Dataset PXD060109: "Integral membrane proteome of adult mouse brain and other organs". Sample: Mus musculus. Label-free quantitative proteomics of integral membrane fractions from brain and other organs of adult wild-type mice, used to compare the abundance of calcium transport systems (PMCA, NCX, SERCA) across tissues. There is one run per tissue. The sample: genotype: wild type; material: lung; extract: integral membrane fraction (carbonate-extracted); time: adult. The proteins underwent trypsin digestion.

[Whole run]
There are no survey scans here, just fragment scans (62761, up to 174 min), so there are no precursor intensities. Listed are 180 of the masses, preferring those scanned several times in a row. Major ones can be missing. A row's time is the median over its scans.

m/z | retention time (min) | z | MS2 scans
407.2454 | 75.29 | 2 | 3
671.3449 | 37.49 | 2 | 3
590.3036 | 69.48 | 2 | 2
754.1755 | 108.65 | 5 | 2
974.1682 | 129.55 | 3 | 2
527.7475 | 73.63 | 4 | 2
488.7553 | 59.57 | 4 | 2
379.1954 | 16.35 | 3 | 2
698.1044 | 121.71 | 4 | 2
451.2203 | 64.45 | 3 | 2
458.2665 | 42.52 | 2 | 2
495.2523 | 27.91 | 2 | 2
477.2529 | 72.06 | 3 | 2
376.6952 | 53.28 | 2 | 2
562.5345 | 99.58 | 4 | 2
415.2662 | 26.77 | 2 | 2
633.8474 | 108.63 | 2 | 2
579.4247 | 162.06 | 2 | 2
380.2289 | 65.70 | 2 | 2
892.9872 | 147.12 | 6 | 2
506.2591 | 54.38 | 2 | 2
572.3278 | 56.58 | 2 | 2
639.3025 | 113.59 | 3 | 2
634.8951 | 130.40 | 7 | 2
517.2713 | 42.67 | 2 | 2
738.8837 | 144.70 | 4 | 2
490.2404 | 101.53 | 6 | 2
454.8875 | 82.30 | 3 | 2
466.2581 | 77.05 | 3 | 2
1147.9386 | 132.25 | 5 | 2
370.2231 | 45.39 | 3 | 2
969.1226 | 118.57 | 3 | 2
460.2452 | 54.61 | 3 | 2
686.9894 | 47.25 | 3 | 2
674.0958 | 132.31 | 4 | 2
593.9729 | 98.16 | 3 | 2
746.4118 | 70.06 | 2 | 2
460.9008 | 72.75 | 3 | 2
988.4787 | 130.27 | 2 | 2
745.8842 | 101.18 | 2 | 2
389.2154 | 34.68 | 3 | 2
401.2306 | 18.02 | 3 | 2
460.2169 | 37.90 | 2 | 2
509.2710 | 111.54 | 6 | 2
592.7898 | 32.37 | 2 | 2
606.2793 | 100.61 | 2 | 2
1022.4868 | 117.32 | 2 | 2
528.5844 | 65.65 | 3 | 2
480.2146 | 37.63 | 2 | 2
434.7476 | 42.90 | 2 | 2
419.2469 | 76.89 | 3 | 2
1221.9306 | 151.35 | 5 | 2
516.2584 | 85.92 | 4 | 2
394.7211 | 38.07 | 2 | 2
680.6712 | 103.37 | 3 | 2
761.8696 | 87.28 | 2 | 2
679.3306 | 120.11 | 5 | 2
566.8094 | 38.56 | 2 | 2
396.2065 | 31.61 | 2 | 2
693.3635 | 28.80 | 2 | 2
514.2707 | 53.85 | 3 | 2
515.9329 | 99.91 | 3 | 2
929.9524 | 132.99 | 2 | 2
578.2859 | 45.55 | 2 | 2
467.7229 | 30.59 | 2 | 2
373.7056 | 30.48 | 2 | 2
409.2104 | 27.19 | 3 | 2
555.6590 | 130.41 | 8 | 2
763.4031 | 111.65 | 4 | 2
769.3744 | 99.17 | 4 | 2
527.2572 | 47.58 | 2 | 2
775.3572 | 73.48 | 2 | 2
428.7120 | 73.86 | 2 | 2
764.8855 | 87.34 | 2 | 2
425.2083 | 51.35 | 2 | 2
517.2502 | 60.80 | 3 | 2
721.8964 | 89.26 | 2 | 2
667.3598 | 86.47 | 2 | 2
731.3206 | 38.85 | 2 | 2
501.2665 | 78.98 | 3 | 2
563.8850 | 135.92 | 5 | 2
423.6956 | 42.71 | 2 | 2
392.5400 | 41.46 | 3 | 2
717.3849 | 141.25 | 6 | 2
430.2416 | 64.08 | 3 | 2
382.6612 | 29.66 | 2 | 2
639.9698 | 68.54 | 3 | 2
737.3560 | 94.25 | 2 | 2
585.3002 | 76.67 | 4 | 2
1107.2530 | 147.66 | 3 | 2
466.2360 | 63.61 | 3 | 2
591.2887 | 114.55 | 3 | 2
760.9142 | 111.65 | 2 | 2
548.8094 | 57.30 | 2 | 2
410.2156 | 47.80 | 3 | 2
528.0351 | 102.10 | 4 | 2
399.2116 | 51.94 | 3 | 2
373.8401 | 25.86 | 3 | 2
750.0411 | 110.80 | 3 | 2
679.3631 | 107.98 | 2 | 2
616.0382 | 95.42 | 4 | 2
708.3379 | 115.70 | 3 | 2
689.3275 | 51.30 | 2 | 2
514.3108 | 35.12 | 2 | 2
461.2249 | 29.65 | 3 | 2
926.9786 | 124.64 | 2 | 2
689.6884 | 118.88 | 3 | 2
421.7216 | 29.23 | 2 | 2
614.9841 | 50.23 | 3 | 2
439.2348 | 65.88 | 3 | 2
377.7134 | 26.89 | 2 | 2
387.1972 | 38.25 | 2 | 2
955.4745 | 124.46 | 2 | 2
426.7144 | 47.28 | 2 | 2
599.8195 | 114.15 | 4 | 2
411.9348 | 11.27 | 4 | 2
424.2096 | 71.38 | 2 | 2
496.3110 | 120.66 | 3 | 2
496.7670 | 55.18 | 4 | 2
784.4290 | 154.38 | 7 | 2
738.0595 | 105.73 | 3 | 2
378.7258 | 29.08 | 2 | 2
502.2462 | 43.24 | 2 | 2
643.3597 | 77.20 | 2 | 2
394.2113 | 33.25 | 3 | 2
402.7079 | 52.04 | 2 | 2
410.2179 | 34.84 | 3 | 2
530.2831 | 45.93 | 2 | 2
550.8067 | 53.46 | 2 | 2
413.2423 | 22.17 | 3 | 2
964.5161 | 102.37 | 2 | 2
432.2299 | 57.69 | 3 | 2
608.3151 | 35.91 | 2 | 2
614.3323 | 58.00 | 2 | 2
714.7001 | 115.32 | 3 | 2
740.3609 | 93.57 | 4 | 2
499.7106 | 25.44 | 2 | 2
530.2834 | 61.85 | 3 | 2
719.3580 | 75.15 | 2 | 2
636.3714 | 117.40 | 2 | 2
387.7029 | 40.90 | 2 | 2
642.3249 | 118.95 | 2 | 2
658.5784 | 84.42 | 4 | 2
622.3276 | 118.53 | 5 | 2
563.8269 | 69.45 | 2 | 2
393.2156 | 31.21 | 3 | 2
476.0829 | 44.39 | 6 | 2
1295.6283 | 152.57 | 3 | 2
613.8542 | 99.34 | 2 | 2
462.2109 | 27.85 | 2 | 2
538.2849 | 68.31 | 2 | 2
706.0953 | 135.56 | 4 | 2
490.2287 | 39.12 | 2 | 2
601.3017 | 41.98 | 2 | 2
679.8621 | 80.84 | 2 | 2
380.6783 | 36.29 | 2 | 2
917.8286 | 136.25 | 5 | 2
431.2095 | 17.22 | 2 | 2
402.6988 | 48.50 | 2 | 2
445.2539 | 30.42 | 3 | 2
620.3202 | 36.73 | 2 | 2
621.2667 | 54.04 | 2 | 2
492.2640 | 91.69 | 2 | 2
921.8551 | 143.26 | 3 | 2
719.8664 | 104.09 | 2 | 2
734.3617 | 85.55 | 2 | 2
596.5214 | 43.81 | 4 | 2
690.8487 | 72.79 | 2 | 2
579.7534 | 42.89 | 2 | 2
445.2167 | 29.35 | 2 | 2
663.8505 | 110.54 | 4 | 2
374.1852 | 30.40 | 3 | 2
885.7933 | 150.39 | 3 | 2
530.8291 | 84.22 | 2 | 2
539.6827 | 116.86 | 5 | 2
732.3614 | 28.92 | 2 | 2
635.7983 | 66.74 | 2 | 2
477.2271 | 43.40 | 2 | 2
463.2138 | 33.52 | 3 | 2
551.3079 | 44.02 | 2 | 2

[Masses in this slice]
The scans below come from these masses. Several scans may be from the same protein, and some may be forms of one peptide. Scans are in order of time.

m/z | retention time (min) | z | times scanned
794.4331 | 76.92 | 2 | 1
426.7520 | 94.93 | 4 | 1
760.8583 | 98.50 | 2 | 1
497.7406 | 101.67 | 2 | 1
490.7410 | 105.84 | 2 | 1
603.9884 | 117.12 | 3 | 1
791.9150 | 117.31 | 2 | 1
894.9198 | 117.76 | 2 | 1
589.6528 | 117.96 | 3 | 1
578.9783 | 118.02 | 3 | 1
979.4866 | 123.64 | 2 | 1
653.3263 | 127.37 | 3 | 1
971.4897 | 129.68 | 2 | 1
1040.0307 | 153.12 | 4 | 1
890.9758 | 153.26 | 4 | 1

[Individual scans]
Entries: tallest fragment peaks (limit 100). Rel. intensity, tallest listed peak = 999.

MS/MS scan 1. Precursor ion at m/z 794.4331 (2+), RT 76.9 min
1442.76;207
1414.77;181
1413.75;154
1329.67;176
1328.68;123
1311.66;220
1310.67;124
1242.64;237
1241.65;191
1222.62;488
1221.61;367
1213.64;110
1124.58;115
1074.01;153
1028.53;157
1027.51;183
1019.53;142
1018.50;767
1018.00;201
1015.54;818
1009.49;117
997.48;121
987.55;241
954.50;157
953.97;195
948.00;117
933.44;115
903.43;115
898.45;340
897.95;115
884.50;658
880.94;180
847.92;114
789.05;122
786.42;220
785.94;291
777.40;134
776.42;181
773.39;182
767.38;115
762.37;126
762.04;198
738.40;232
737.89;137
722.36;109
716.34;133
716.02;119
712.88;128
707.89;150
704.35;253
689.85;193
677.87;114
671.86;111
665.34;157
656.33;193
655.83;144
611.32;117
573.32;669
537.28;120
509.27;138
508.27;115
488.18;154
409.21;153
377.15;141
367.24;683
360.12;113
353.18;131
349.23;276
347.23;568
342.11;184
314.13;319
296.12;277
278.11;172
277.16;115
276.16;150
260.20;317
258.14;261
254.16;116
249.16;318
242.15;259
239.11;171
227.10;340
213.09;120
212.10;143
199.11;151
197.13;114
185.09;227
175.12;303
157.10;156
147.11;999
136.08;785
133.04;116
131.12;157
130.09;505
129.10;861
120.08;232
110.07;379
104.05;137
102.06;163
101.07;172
Peak annotations:
102.06 → E immonium
104.05 → M immonium
129.10 → y1-H2O
130.09 → y1-NH3
147.11 → y1
260.20 → y2
296.12 → int(PES-H2O)
314.13 → int(PES)
347.23 → y3
349.23 → b3-H2O
367.24 → b3
508.27 → b9(2+)
573.32 → y5
611.32 → y11(2+)
655.83 → b12-H2O(2+)
656.33 → b12-NH3(2+)
704.35 → y6
712.88 → b13-NH3(2+)
737.89 → y13(2+)
738.40 → y13(2+) iso1
884.50 → b8
987.55 → a9
1009.49 → y9-H2O
1015.54 → b9
1027.51 → y9
1124.58 → y10
1213.64 → a11
1221.61 → y11
1222.62 → y11 iso1
1241.65 → b11
1310.67 → b12-H2O
1328.68 → b12
Proposed peptides:
1. LPRPPPPEMPESLK (confident)

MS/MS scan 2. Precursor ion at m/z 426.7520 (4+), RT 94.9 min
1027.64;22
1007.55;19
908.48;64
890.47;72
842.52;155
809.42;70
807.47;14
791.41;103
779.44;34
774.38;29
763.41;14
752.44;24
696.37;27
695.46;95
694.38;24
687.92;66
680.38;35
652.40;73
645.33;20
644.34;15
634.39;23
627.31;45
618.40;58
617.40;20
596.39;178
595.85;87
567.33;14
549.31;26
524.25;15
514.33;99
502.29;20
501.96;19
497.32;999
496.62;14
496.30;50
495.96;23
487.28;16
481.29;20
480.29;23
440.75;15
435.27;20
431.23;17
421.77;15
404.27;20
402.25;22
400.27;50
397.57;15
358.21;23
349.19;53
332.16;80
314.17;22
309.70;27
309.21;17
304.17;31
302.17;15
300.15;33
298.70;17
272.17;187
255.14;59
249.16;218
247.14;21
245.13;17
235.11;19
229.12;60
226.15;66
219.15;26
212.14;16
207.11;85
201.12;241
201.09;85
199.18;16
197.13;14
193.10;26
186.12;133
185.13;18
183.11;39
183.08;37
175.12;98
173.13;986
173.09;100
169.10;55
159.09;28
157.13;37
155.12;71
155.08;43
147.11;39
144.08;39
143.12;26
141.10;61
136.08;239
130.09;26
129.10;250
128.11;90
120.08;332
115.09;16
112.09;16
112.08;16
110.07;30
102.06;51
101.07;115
Peak annotations:
102.06 → E immonium
112.09 → R-NH3 immonium
120.08 → F immonium
136.08 → Y immonium
157.13 → int(AL-CO)
173.09 → int(EA-CO)
173.13 → a2
175.12 → y1
183.08 → int(EA-H2O)
183.11 → b2-H2O
185.13 → int(AL)
197.13 → int(VP)
201.09 → int(EA)
201.12 → b2
219.15 → int(FV-CO)
226.15 → int(PK)
229.12 → int(VE)
247.14 → int(FV)
249.16 → y4(2+)
255.14 → y2-NH3
272.17 → y2
298.70 → y5(2+)
300.15 → int(VEA)
302.17 → a3
314.17 → int(EAL)
349.19 → int(YK[+57.0215])
397.57 → y9(3+)
400.27 → y3
421.77 → y7(2+)
435.27 → y10(3+)
480.29 → y4-NH3
497.32 → y4
501.96 → y12(3+)
502.29 → y12(3+) iso1
514.33 → y8(2+)
595.85 → y9(2+)
596.39 → y5
652.40 → y10(2+)
687.92 → y11(2+)
695.46 → y6
752.44 → y12(2+)
842.52 → y7
1027.64 → y8
Proposed peptides:
1. TVEALYK[+57.0215]FVVPKPR (probable)

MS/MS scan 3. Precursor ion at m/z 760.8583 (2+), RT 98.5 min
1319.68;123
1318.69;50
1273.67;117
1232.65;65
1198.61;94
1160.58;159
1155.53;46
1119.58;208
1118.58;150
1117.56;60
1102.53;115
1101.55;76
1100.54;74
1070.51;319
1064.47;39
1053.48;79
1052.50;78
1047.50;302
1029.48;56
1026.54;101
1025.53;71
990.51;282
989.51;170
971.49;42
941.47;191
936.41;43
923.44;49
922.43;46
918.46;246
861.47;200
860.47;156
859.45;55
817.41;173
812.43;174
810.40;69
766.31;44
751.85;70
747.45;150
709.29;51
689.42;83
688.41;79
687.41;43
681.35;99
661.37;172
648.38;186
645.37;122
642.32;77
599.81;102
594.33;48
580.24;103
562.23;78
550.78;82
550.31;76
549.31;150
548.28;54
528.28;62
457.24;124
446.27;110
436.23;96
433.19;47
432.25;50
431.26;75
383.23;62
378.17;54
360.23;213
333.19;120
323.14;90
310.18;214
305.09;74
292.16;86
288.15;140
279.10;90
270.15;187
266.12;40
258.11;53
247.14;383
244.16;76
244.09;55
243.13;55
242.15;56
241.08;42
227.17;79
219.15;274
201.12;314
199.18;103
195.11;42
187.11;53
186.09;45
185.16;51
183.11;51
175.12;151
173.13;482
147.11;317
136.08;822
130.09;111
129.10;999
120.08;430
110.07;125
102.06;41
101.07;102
Peak annotations:
102.06 → E immonium
120.08 → F immonium
129.10 → y1-H2O
130.09 → y1-NH3
136.08 → Y immonium
147.11 → y1
292.16 → y2-H2O
305.09 → b2-H2O
310.18 → y2
433.19 → b3-H2O
457.24 → y3
528.28 → y4
562.23 → b4-H2O
580.24 → b4
599.81 → y10(2+)
642.32 → y5
709.29 → b5
751.85 → parent-H2O(2+)
766.31 → b6
812.43 → y7
941.47 → y8
1052.50 → y9-H2O
1053.48 → y9-NH3
1064.47 → b9
1070.51 → y9
1198.61 → y10
Proposed peptides:
1. [+27.9949]-MYKEEGLNAFYK (likely)

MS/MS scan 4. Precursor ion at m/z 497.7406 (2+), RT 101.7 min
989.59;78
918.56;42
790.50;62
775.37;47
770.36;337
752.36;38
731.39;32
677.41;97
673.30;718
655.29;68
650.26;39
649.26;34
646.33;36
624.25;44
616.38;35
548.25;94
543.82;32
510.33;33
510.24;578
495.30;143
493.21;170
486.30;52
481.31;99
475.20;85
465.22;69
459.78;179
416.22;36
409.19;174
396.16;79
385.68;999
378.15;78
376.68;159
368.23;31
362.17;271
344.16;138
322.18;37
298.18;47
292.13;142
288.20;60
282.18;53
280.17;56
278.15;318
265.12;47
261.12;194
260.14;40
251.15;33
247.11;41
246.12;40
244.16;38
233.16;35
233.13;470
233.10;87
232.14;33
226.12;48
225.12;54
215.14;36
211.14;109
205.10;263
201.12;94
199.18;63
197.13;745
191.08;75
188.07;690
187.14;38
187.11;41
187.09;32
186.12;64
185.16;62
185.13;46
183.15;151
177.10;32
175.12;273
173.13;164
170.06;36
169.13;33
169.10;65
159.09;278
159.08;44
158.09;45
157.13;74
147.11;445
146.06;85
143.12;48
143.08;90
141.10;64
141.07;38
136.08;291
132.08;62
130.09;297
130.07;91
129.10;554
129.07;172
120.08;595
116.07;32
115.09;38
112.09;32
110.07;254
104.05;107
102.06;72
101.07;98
Peak annotations:
101.07 → Q immonium
104.05 → M immonium
129.10 → y1-H2O
130.09 → y1-NH3
136.08 → Y immonium
147.11 → y1
183.15 → int(IP-CO)
197.13 → a2
211.14 → int(IP)
225.12 → b2
233.10 → int(TM)
247.11 → y4-NH3(2+)
260.14 → y2-H2O
261.12 → y2-NH3
265.12 → int(YT)
278.15 → y2
322.18 → b3
344.16 → int(PYT-H2O)
362.17 → int(PYT)
376.68 → y6-H2O(2+)
378.15 → int(YTM-H2O)
385.68 → y6(2+)
396.16 → int(YTM)
409.19 → y3
493.21 → y4-NH3
510.24 → y4
624.25 → int(PYTMM)
655.29 → y5-H2O
673.30 → y5
770.36 → y6
Proposed peptides:
1. [-17.0265]-QIPYTMMK (confident)

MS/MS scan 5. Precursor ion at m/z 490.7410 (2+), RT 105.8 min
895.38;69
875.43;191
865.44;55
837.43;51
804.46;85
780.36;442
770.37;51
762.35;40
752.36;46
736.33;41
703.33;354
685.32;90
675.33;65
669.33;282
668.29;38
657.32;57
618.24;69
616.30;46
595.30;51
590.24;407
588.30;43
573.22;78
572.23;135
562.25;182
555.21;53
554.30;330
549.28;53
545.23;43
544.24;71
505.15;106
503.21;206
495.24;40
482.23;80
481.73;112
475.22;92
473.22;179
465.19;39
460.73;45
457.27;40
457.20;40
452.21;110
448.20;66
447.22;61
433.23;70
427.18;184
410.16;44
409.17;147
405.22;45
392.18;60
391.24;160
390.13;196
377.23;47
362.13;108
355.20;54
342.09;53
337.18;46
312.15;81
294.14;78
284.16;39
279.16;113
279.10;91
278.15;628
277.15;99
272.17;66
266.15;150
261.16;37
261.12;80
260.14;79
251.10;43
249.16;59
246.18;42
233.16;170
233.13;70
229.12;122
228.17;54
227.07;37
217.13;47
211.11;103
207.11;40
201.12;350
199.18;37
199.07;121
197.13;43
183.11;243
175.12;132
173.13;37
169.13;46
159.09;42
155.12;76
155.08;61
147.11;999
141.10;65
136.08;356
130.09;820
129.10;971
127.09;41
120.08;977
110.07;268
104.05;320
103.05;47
Peak annotations: nothing assigned
Proposed peptides: no reliable match

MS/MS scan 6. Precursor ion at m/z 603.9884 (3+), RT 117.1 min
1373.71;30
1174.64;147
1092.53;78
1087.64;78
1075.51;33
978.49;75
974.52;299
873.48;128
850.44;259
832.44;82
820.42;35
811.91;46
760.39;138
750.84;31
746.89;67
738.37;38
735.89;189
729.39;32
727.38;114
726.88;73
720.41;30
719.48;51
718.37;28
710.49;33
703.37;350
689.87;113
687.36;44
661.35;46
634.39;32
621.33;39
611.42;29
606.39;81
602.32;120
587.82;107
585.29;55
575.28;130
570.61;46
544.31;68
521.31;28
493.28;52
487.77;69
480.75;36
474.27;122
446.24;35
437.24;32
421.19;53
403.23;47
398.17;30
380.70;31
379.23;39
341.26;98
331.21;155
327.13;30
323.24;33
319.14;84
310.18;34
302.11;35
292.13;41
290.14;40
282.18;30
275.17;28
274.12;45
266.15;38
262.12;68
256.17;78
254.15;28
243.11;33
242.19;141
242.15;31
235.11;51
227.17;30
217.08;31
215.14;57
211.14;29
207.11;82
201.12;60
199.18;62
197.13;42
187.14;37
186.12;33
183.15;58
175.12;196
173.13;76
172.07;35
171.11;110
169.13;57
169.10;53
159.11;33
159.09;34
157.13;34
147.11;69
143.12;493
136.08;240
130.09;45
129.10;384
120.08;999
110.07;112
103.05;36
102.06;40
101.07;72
Peak annotations:
102.06 → E immonium
120.08 → F immonium
143.12 → a2
171.11 → b2
175.12 → y1
274.12 → int(GFS-H2O)
292.13 → int(GFS)
319.14 → int(FNG)
331.21 → y3
380.70 → y6(2+)
437.24 → y7(2+)
446.24 → y4
487.77 → y8(2+)
544.31 → y9(2+)
575.28 → y5
587.82 → y10(2+)
661.35 → y11(2+)
689.87 → y12(2+)
746.89 → y13(2+)
760.39 → y6
811.91 → y14-NH3(2+)
820.42 → y14(2+)
873.48 → y7
974.52 → y8
1174.64 → y10
Proposed peptides:
1. GIFNGFSITLK[+57.0215]EDGVR (probable)

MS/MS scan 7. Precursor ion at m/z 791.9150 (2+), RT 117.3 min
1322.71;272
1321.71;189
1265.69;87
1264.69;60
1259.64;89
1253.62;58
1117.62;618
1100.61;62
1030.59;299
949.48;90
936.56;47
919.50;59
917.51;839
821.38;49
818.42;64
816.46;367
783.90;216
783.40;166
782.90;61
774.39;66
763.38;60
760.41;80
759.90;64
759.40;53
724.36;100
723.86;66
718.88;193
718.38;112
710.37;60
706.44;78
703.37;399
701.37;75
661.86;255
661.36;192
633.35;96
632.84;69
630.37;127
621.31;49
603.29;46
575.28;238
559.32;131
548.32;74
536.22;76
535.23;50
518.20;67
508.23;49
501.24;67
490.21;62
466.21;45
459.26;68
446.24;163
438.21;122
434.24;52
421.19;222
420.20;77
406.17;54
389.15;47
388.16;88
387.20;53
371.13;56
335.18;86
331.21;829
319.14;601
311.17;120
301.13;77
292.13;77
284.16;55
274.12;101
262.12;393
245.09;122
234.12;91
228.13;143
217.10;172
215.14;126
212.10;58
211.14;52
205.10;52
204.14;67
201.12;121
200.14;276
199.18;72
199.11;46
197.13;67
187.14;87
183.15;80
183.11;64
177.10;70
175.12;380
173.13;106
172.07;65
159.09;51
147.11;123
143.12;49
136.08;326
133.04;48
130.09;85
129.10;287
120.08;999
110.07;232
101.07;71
Compared with scan 6, the neutral mass is about 227.13 Da lighter. Shared peaks include scan 6's y1, y3, y4 and y5.
Peak annotations:
120.08 → F immonium
172.07 → int(NG)
173.13 → int(SI-CO)
175.12 → y1
177.10 → int(GF-CO)
183.11 → int(SI-H2O)
187.14 → int(IT-CO)
197.13 → int(IT-H2O)
201.12 → int(SI)
205.10 → int(GF)
215.14 → int(IT)
234.12 → a2
245.09 → b2-NH3
262.12 → b2
274.12 → int(GFS-H2O)
292.13 → int(GFS)
301.13 → b3-H2O
319.14 → b3
331.21 → y3
406.17 → int(NGFS)
438.21 → a4
446.24 → y4
459.26 → y8(2+)
466.21 → b4
535.23 → b5-H2O
536.22 → b5-NH3
559.32 → y10(2+)
575.28 → y5
632.84 → y11(2+)
633.35 → y11(2+) iso1
661.36 → y12(2+)
661.86 → y12(2+) iso1
703.37 → y6
718.38 → y13(2+)
718.88 → y13(2+) iso1
782.90 → parent-H2O(2+)
783.40 → parent-NH3(2+)
783.90 → parent-NH3(2+) iso1
816.46 → y7
917.51 → y8
1030.59 → y9
1117.62 → y10
1264.69 → y11
1265.69 → y11 iso1
1321.71 → y12
1322.71 → y12 iso1
Proposed peptides:
1. FNGFSITLKEDGVR (confident)

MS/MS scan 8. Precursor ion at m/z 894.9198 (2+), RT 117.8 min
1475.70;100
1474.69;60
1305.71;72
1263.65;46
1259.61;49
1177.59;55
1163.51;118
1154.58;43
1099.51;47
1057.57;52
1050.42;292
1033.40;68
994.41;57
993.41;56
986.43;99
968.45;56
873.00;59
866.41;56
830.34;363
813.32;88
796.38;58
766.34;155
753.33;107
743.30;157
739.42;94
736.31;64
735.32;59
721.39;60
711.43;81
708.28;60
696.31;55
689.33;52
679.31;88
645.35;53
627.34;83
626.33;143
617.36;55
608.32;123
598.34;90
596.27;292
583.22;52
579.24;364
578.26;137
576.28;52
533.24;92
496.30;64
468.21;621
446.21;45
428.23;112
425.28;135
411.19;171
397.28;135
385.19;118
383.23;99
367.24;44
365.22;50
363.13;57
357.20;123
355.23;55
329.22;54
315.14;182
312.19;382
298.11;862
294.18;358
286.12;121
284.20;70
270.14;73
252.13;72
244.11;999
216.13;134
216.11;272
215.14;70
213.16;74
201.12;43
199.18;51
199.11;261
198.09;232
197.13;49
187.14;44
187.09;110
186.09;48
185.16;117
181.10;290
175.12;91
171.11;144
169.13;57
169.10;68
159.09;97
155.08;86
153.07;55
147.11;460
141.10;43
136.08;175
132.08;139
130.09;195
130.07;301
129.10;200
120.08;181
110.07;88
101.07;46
Peak annotations:
101.07 → Q immonium
129.10 → y1-H2O
130.09 → y1-NH3
136.08 → Y immonium
141.10 → int(AP-CO)
147.11 → y1
159.09 → W immonium
169.10 → int(AP)
171.11 → int(IG)
181.10 → int(PT-H2O)
186.09 → int(QG)
187.14 → int(TL-CO)
197.13 → int(TL-H2O)
199.11 → int(PT)
215.14 → int(TL)
216.11 → a2
244.11 → b2
252.13 → int(APT-H2O)
270.14 → int(APT)
284.20 → int(LIG)
294.18 → int(PTL-H2O)
298.11 → y2
312.19 → int(PTL)
315.14 → b3
363.13 → int(SM[+15.9949]Q)
383.23 → int(APTL)
411.19 → y3
425.28 → int(PTLI)
446.21 → int(M[+15.9949]QGL)
468.21 → y4
579.24 → y5-NH3
596.27 → y5
608.32 → b6-H2O
626.33 → b6
679.31 → y6-CH4SO
689.33 → y12(2+)
721.39 → b7-H2O
739.42 → b7
743.30 → y6
766.34 → y7-CH4SO
813.32 → y7-NH3
830.34 → y7
866.41 → y15(2+)
986.43 → y9-CH4SO
993.41 → y8
994.41 → y8 iso1
1033.40 → y9-NH3
1050.42 → y9
1099.51 → y10-CH4SO
1163.51 → y10
1474.69 → y13
1475.70 → y13 iso1
Proposed peptides:
1. GWAPTLIGYSM[+15.9949]QGLC[+47.9847]K (probable)

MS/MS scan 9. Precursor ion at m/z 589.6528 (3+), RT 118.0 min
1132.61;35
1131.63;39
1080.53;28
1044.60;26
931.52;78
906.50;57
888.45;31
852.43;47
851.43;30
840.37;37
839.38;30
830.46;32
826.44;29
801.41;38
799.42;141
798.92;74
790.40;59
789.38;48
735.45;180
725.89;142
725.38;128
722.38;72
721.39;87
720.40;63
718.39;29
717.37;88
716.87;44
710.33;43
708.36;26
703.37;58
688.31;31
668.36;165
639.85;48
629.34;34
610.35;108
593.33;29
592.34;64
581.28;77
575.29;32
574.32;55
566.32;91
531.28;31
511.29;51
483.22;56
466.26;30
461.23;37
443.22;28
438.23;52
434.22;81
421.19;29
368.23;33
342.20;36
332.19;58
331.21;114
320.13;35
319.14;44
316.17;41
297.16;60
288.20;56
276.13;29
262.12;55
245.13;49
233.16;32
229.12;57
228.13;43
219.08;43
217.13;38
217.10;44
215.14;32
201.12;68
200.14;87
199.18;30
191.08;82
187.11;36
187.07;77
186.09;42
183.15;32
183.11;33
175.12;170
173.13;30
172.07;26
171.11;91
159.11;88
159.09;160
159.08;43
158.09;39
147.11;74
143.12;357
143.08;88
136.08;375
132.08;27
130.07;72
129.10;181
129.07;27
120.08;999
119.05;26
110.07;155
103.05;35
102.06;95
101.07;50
Peak annotations:
102.06 → E immonium
120.08 → F immonium
143.12 → a2
158.09 → y1-NH3
171.11 → b2
175.12 → y1
319.14 → int(FNG)
331.21 → y3
443.22 → y4-NH3
466.26 → y8(2+)
566.32 → y10(2+)
639.85 → y11(2+)
668.36 → y12(2+)
716.87 → y13-NH3(2+)
725.38 → y13(2+)
725.89 → y13(2+) iso1
790.40 → y14-NH3(2+)
798.92 → y14(2+)
799.42 → y14(2+) iso1
830.46 → y7
931.52 → y8
1044.60 → y9
1131.63 → y10
Proposed peptides:
1. GIFNGFSITLKED[+14.0157]GVR (possible)
2. GIFNGFSITLK[+14.0157]EDGVR (unlikely)
3. GIFNGFSITLKE[+14.0157]DGVR (unlikely)
The peaks do not settle the modification site.

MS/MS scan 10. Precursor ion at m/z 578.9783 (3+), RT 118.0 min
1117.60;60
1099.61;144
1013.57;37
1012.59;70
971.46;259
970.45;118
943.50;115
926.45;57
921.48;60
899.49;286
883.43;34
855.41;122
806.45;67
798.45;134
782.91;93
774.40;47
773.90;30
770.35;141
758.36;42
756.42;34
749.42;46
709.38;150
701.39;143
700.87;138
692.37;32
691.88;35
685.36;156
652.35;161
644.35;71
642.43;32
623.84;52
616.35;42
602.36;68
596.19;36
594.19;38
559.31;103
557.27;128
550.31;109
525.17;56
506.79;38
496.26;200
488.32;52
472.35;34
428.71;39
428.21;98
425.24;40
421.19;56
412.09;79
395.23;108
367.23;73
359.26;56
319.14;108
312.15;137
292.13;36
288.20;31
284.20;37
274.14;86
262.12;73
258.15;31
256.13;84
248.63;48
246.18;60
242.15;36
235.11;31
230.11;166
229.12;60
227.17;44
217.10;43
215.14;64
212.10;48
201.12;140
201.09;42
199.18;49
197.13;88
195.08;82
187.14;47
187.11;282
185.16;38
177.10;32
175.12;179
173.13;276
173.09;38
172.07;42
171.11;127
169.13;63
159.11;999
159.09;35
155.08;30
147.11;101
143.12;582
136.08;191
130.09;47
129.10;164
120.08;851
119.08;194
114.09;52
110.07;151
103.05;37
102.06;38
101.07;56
Against scan 6, the neutral mass is about 75.03 Da lighter. The peaks in common include scan 6's b2 and y1. Moved by the same mass, divided by the ion's charge: that scan's y6 to 685.36, y7 to 798.45, y8 to 899.49, y9(2+) to 506.79, y10 to 1099.61.
Peak annotations:
102.06 → E immonium
120.08 → F immonium
143.12 → a2
171.11 → b2
175.12 → y1
292.13 → int(GFS)
319.14 → int(FNG)
506.79 → y9(2+)
550.31 → y10(2+)
557.27 → y5
623.84 → y11(2+)
652.35 → y12(2+)
685.36 → y6
709.38 → y13(2+)
773.90 → y14-H2O(2+)
774.40 → y14-NH3(2+)
782.91 → y14(2+)
798.45 → y7
899.49 → y8
1099.61 → y10
Proposed peptides:
1. GIFNGFSITLKED[-18.0106]GVR (likely)
2. GIFNGFSITLKE[-18.0106]DGVR (unlikely)
The peaks do not settle the modification site.

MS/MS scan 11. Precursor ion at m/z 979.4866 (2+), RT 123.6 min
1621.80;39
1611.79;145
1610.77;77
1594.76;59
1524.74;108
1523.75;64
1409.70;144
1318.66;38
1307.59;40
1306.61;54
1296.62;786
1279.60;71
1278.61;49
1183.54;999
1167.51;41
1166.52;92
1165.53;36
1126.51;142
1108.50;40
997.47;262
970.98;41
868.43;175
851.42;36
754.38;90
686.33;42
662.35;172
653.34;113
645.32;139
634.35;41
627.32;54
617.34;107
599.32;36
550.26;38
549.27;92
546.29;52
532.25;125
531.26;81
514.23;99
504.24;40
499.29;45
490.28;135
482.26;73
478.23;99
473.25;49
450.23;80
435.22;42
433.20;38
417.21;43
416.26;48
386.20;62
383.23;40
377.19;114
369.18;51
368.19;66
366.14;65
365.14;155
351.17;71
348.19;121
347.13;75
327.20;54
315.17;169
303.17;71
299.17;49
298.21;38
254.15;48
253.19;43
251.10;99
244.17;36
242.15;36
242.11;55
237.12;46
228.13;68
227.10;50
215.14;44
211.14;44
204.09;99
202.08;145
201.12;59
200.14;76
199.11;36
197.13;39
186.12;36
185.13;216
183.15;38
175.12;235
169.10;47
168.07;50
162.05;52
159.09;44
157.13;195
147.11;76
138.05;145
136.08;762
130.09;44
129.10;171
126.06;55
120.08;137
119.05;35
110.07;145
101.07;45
Peak annotations:
136.08 → Y immonium
157.13 → a2
159.09 → W immonium
175.12 → y1
185.13 → b2
200.14 → int(NI-CO)
202.08 → int(SN)
228.13 → int(NI)
251.10 → int(YS)
315.17 → int(SNI)
347.13 → int(YSN-H2O)
348.19 → b3
365.14 → int(YSN)
377.19 → y2
417.21 → b4-H2O
435.22 → b4
473.25 → y3-NH3
478.23 → int(LYSN)
490.28 → y3
531.26 → b5-H2O
549.27 → b5
634.35 → a6
645.32 → b6-NH3
653.34 → y4
662.35 → b6
754.38 → y5
868.43 → y6
970.98 → parent-NH3(2+)
997.47 → y7
1108.50 → y8-H2O
1126.51 → y8
1165.53 → y9-H2O
1166.52 → y9-NH3
1183.54 → y9
1278.61 → y10-H2O
1279.60 → y10-NH3
1296.62 → y10
1409.70 → y11
1523.75 → y12
1524.74 → y12 iso1
1610.77 → y13
Proposed peptides:
1. ALYSNILGEENTYLW[+15.9949]R (probable)

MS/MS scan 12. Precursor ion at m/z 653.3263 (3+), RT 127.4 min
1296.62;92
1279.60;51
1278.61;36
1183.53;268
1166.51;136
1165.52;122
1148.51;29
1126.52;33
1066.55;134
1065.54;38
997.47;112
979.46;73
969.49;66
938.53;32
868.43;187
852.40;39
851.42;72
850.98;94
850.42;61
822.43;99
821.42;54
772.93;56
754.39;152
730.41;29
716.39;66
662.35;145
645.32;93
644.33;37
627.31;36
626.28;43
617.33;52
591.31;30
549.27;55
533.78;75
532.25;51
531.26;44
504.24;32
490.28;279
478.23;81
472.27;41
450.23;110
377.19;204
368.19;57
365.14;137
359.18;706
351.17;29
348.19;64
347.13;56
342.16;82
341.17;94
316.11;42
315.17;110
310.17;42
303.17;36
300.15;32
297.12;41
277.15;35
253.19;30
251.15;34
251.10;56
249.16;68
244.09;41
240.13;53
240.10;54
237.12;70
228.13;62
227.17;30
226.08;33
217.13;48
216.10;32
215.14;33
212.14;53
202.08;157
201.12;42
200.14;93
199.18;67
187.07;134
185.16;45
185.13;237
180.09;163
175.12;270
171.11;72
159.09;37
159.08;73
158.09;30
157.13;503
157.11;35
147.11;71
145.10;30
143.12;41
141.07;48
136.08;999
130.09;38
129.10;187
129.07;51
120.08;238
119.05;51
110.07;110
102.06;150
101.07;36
The same neutral mass as scan 11, at another charge, but 4 min later. Recurring here: that scan's y2, y3, y5, y6, y7, y8, y9 and y10.
Peak annotations:
102.06 → E immonium
136.08 → Y immonium
143.12 → int(LG-CO)
157.11 → y1-H2O
157.13 → a2
158.09 → y1-NH3
159.08 → int(GE-CO)
159.09 → W immonium
171.11 → int(LG)
175.12 → y1
185.13 → b2
187.07 → int(GE)
199.18 → int(IL-CO)
200.14 → int(NI-CO)
202.08 → int(SN)
216.10 → int(NT)
226.08 → int(EN-H2O)
227.17 → int(IL)
228.13 → int(NI)
244.09 → int(EN)
249.16 → int(LY-CO)
251.10 → int(YS)
277.15 → int(LY)
300.15 → int(LGE)
315.17 → int(SNI)
316.11 → int(GEE)
347.13 → int(YSN-H2O)
348.19 → b3
359.18 → y2-H2O
365.14 → int(YSN)
377.19 → y2
472.27 → y3-H2O
478.23 → int(LYSN)
490.28 → y3
531.26 → b5-H2O
532.25 → b5-NH3
549.27 → b5
644.33 → b6-H2O
645.32 → b6-NH3
662.35 → b6
754.39 → y5
850.42 → y6-H2O
868.43 → y6
979.46 → y7-H2O
997.47 → y7
1126.52 → y8
1165.52 → y9-H2O
1166.51 → y9-NH3
1183.53 → y9
1278.61 → y10-H2O
1279.60 → y10-NH3
1296.62 → y10
Proposed peptides:
1. ALYSNILGEENTYLW[+15.9949]R (probable)

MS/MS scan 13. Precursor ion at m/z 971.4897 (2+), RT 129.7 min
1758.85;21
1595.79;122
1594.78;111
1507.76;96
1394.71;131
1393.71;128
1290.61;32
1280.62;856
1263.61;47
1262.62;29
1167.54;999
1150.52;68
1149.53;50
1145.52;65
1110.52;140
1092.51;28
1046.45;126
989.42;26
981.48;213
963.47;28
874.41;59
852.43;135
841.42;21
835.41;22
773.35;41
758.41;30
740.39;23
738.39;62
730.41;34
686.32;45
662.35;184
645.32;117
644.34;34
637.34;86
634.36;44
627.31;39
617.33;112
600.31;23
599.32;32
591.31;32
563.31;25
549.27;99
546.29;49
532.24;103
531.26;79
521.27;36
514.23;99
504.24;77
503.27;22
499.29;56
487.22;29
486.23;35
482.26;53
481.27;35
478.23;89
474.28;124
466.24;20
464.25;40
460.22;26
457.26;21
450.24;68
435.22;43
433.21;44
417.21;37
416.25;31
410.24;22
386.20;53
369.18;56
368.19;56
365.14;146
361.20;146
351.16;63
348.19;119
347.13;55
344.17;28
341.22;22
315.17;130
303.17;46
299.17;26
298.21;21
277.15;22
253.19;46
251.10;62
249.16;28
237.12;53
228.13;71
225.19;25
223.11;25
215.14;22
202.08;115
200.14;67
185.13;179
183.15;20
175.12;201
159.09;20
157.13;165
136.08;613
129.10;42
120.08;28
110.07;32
Against scan 12, this peptide measures about 15.99 Da lighter. Recurring here: scan 12's b2, b3, b5, b6 and y1. Moved by the same mass: scan 12's y2 to 361.20, y3 to 474.28, y5 to 738.39, y6 to 852.43, y7 to 981.48.
Peak annotations:
136.08 → Y immonium
157.13 → a2
159.09 → W immonium
175.12 → y1
185.13 → b2
200.14 → int(NI-CO)
202.08 → int(SN)
223.11 → int(YS-CO)
228.13 → int(NI)
249.16 → int(LY-CO)
251.10 → int(YS)
277.15 → int(LY)
315.17 → int(SNI)
341.22 → int(NIL)
344.17 → y2-NH3
347.13 → int(YSN-H2O)
348.19 → b3
361.20 → y2
365.14 → int(YSN)
417.21 → b4-H2O
435.22 → b4
457.26 → y3-NH3
474.28 → y3
478.23 → int(LYSN)
521.27 → a5
531.26 → b5-H2O
532.24 → b5-NH3
549.27 → b5
634.36 → a6
637.34 → y4
644.34 → b6-H2O
645.32 → b6-NH3
662.35 → b6
738.39 → y5
758.41 → b7-NH3
835.41 → y6-NH3
852.43 → y6
963.47 → y7-H2O
981.48 → y7
1092.51 → y8-H2O
1110.52 → y8
1149.53 → y9-H2O
1150.52 → y9-NH3
1167.54 → y9
1262.62 → y10-H2O
1263.61 → y10-NH3
1280.62 → y10
1393.71 → y11
1394.71 → y11 iso1
1507.76 → y12
1594.78 → y13
1595.79 → y13 iso1
Proposed peptides:
1. ALYSNILGEENTYLWR (confident)
Probably mixed in: TPEELSAIKQVYEEEYGSNLEDDVVGDTSGYYQR (4+), giving y3 466.24, y5 686.32, y6 773.35, y7 874.41, y9 1046.45, y10 1145.52

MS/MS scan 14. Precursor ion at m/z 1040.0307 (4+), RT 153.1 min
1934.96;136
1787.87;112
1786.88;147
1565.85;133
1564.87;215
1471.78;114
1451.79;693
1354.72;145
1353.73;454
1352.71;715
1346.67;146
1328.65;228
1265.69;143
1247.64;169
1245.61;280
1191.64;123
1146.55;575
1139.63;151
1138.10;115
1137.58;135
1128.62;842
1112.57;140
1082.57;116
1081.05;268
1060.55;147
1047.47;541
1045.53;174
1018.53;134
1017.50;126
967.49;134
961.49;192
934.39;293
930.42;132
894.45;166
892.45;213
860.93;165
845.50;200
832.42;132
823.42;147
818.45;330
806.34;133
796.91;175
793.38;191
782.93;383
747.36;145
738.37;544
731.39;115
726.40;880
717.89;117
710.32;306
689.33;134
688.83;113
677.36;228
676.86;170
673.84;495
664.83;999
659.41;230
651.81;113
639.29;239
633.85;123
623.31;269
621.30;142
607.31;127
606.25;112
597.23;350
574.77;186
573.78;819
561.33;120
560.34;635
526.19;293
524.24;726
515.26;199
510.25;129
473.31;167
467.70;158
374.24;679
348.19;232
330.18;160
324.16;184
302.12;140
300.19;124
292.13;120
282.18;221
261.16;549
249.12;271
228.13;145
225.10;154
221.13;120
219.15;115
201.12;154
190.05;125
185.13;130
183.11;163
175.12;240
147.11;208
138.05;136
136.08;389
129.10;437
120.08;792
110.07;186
Peak annotations:
110.07 → H immonium
120.08 → F immonium
129.10 → y1-H2O
136.08 → Y immonium
147.11 → y1
183.11 → int(VT-H2O)
185.13 → int(IA)
201.12 → int(VT)
221.13 → int(TF-CO)
225.10 → int(SH)
228.13 → int(LN)
249.12 → int(TF)
261.16 → y2
282.18 → int(VVT-H2O)
292.13 → int(AGY)
300.19 → int(VVT)
324.16 → int(VSH)
330.18 → int(VTF-H2O)
348.19 → int(VTF)
374.24 → y3
467.70 → b8(2+)
473.31 → y4
524.24 → b9(2+)
560.34 → y5
573.78 → b10(2+)
606.25 → b5
623.31 → b11(2+)
659.41 → y6
664.83 → b12-H2O(2+)
673.84 → b12(2+)
676.86 → y13(2+)
677.36 → y13(2+) iso1
717.89 → y14-NH3(2+)
726.40 → y14(2+)
738.37 → b13-H2O(2+)
747.36 → b13(2+)
782.93 → y15(2+)
796.91 → b14(2+)
806.34 → b7
818.45 → y16(2+)
823.42 → b15-H2O(2+)
832.42 → b15(2+)
845.50 → y8
860.93 → b16(2+)
934.39 → b8
967.49 → y18(2+)
1045.53 → y20(2+)
1047.47 → b9
1081.05 → y21(2+)
1112.57 → b21(2+)
1128.62 → y11
1137.58 → y22(2+)
1146.55 → b10
1245.61 → b11
1247.64 → y24(2+)
1265.69 → y12
1328.65 → b12-H2O
1346.67 → b12
1352.71 → y13
1451.79 → y14
1564.87 → y15
1786.88 → y17
Proposed peptides:
1. SEC[+57.0215]TKAEQLVVTFVAGYIAGVFC[+47.9847]AIVSHPADSVVSVLNK (probable)

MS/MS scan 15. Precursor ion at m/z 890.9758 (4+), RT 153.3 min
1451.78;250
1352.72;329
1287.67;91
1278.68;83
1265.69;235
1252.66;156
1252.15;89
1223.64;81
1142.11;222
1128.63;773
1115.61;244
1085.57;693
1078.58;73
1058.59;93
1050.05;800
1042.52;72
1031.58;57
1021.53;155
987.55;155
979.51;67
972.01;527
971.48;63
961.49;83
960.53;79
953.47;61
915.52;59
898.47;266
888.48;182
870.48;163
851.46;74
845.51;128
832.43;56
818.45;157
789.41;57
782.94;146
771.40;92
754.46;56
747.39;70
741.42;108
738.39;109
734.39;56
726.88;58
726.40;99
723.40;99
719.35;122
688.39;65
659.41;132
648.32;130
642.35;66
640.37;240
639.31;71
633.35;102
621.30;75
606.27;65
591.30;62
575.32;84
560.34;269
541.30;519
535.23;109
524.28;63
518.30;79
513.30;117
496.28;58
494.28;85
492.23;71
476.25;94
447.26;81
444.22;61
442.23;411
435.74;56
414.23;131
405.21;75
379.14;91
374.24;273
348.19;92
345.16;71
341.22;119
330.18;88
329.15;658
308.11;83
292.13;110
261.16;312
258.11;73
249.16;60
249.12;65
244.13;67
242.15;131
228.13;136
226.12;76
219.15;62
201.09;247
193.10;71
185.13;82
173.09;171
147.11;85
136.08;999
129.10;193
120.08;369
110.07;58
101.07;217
Relative to scan 14, this peptide measures about 596.22 Da lighter. Shared peaks include that scan's y8, y11, y12, y13, y14, y14(2+), y15(2+) and y16(2+).
Peak annotations:
101.07 → Q immonium
110.07 → H immonium
120.08 → F immonium
129.10 → y1-H2O
136.08 → Y immonium
147.11 → y1
173.09 → a2
185.13 → int(IA)
201.09 → b2
228.13 → int(LN)
242.15 → int(QL)
244.13 → y2-NH3
249.12 → int(TF)
258.11 → int(EQ)
261.16 → y2
292.13 → int(AGY)
308.11 → int(FC[+57.0215])
329.15 → b3
330.18 → int(VTF-H2O)
341.22 → int(QLV)
345.16 → int(C[+57.0215]AI)
348.19 → int(VTF)
374.24 → y3
379.14 → int(FC[+57.0215]A)
405.21 → int(AGYI)
414.23 → a4
442.23 → b4
447.26 → int(VVTF)
492.23 → int(FC[+57.0215]AI)
513.30 → a5
541.30 → b5
560.34 → y5
633.35 → y12(2+)
640.37 → b6
659.41 → y6
723.40 → b7-H2O
726.40 → y14(2+)
741.42 → b7
782.94 → y15(2+)
818.45 → y16(2+)
845.51 → y8
870.48 → b8-H2O
888.48 → b8
898.47 → y17(2+)
960.53 → y9
972.01 → y18(2+)
987.55 → b9
1021.53 → y19(2+)
1031.58 → y10
1050.05 → y20(2+)
1058.59 → b10
1085.57 → y21(2+)
1115.61 → b11
1128.63 → y11
1142.11 → y22(2+)
1223.64 → y23(2+)
1252.15 → y24(2+)
1252.66 → y24(2+) iso1
1265.69 → y12
1278.68 → b12
1287.67 → y25(2+)
1352.72 → y13
1451.78 → y14
Proposed peptides:
1. AEQLVVTFVAGYIAGVFC[+57.0215]AIVSHPADSVVSVLNK (confident)

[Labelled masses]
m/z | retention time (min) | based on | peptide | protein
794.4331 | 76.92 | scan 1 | LPRPPPPEMPESLK | Slc25a3
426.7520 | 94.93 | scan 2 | TVEALYK[+57.0215]FVVPKPR | Slc25a3
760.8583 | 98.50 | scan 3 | [+27.9949]-MYKEEGLNAFYK (uncertain) | Slc25a3, if the peptide is right
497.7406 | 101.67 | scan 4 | [-17.0265]-QIPYTMMK | Slc25a3
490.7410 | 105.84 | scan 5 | unknown | -
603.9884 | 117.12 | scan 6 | GIFNGFSITLK[+57.0215]EDGVR | Slc25a3
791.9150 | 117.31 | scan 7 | FNGFSITLKEDGVR | Slc25a3
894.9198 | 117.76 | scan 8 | GWAPTLIGYSM[+15.9949]QGLC[+47.9847]K | Slc25a3
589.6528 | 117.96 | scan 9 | GIFNGFSITLKED[+14.0157]GVR (only a guess) | Slc25a3, if the peptide is right
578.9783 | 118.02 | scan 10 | GIFNGFSITLKED[-18.0106]GVR (site uncertain) | Slc25a3
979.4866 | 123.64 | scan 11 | ALYSNILGEENTYLW[+15.9949]R | Slc25a3
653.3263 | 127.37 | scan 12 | ALYSNILGEENTYLW[+15.9949]R | Slc25a3
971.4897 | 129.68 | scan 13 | ALYSNILGEENTYLWR | Slc25a3
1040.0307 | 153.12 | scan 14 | SEC[+57.0215]TKAEQLVVTFVAGYIAGVFC[+47.9847]AIVSHPADSVVSVLNK | Slc25a3
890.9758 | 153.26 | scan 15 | AEQLVVTFVAGYIAGVFC[+57.0215]AIVSHPADSVVSVLNK | Slc25a3

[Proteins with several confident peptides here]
- Scans 1, 2, 4, 6, 7, 8, 10, 11, 12, 13, 14 and 15: 9 peptides of Solute carrier family 25 member 3 (Slc25a3, Q8VEM8). These scans cover residues 97-112, 117-132, 141-156, 222-229, 236-288 and 337-350 of its 357 residues. Scans 3 and 9 may belong here too.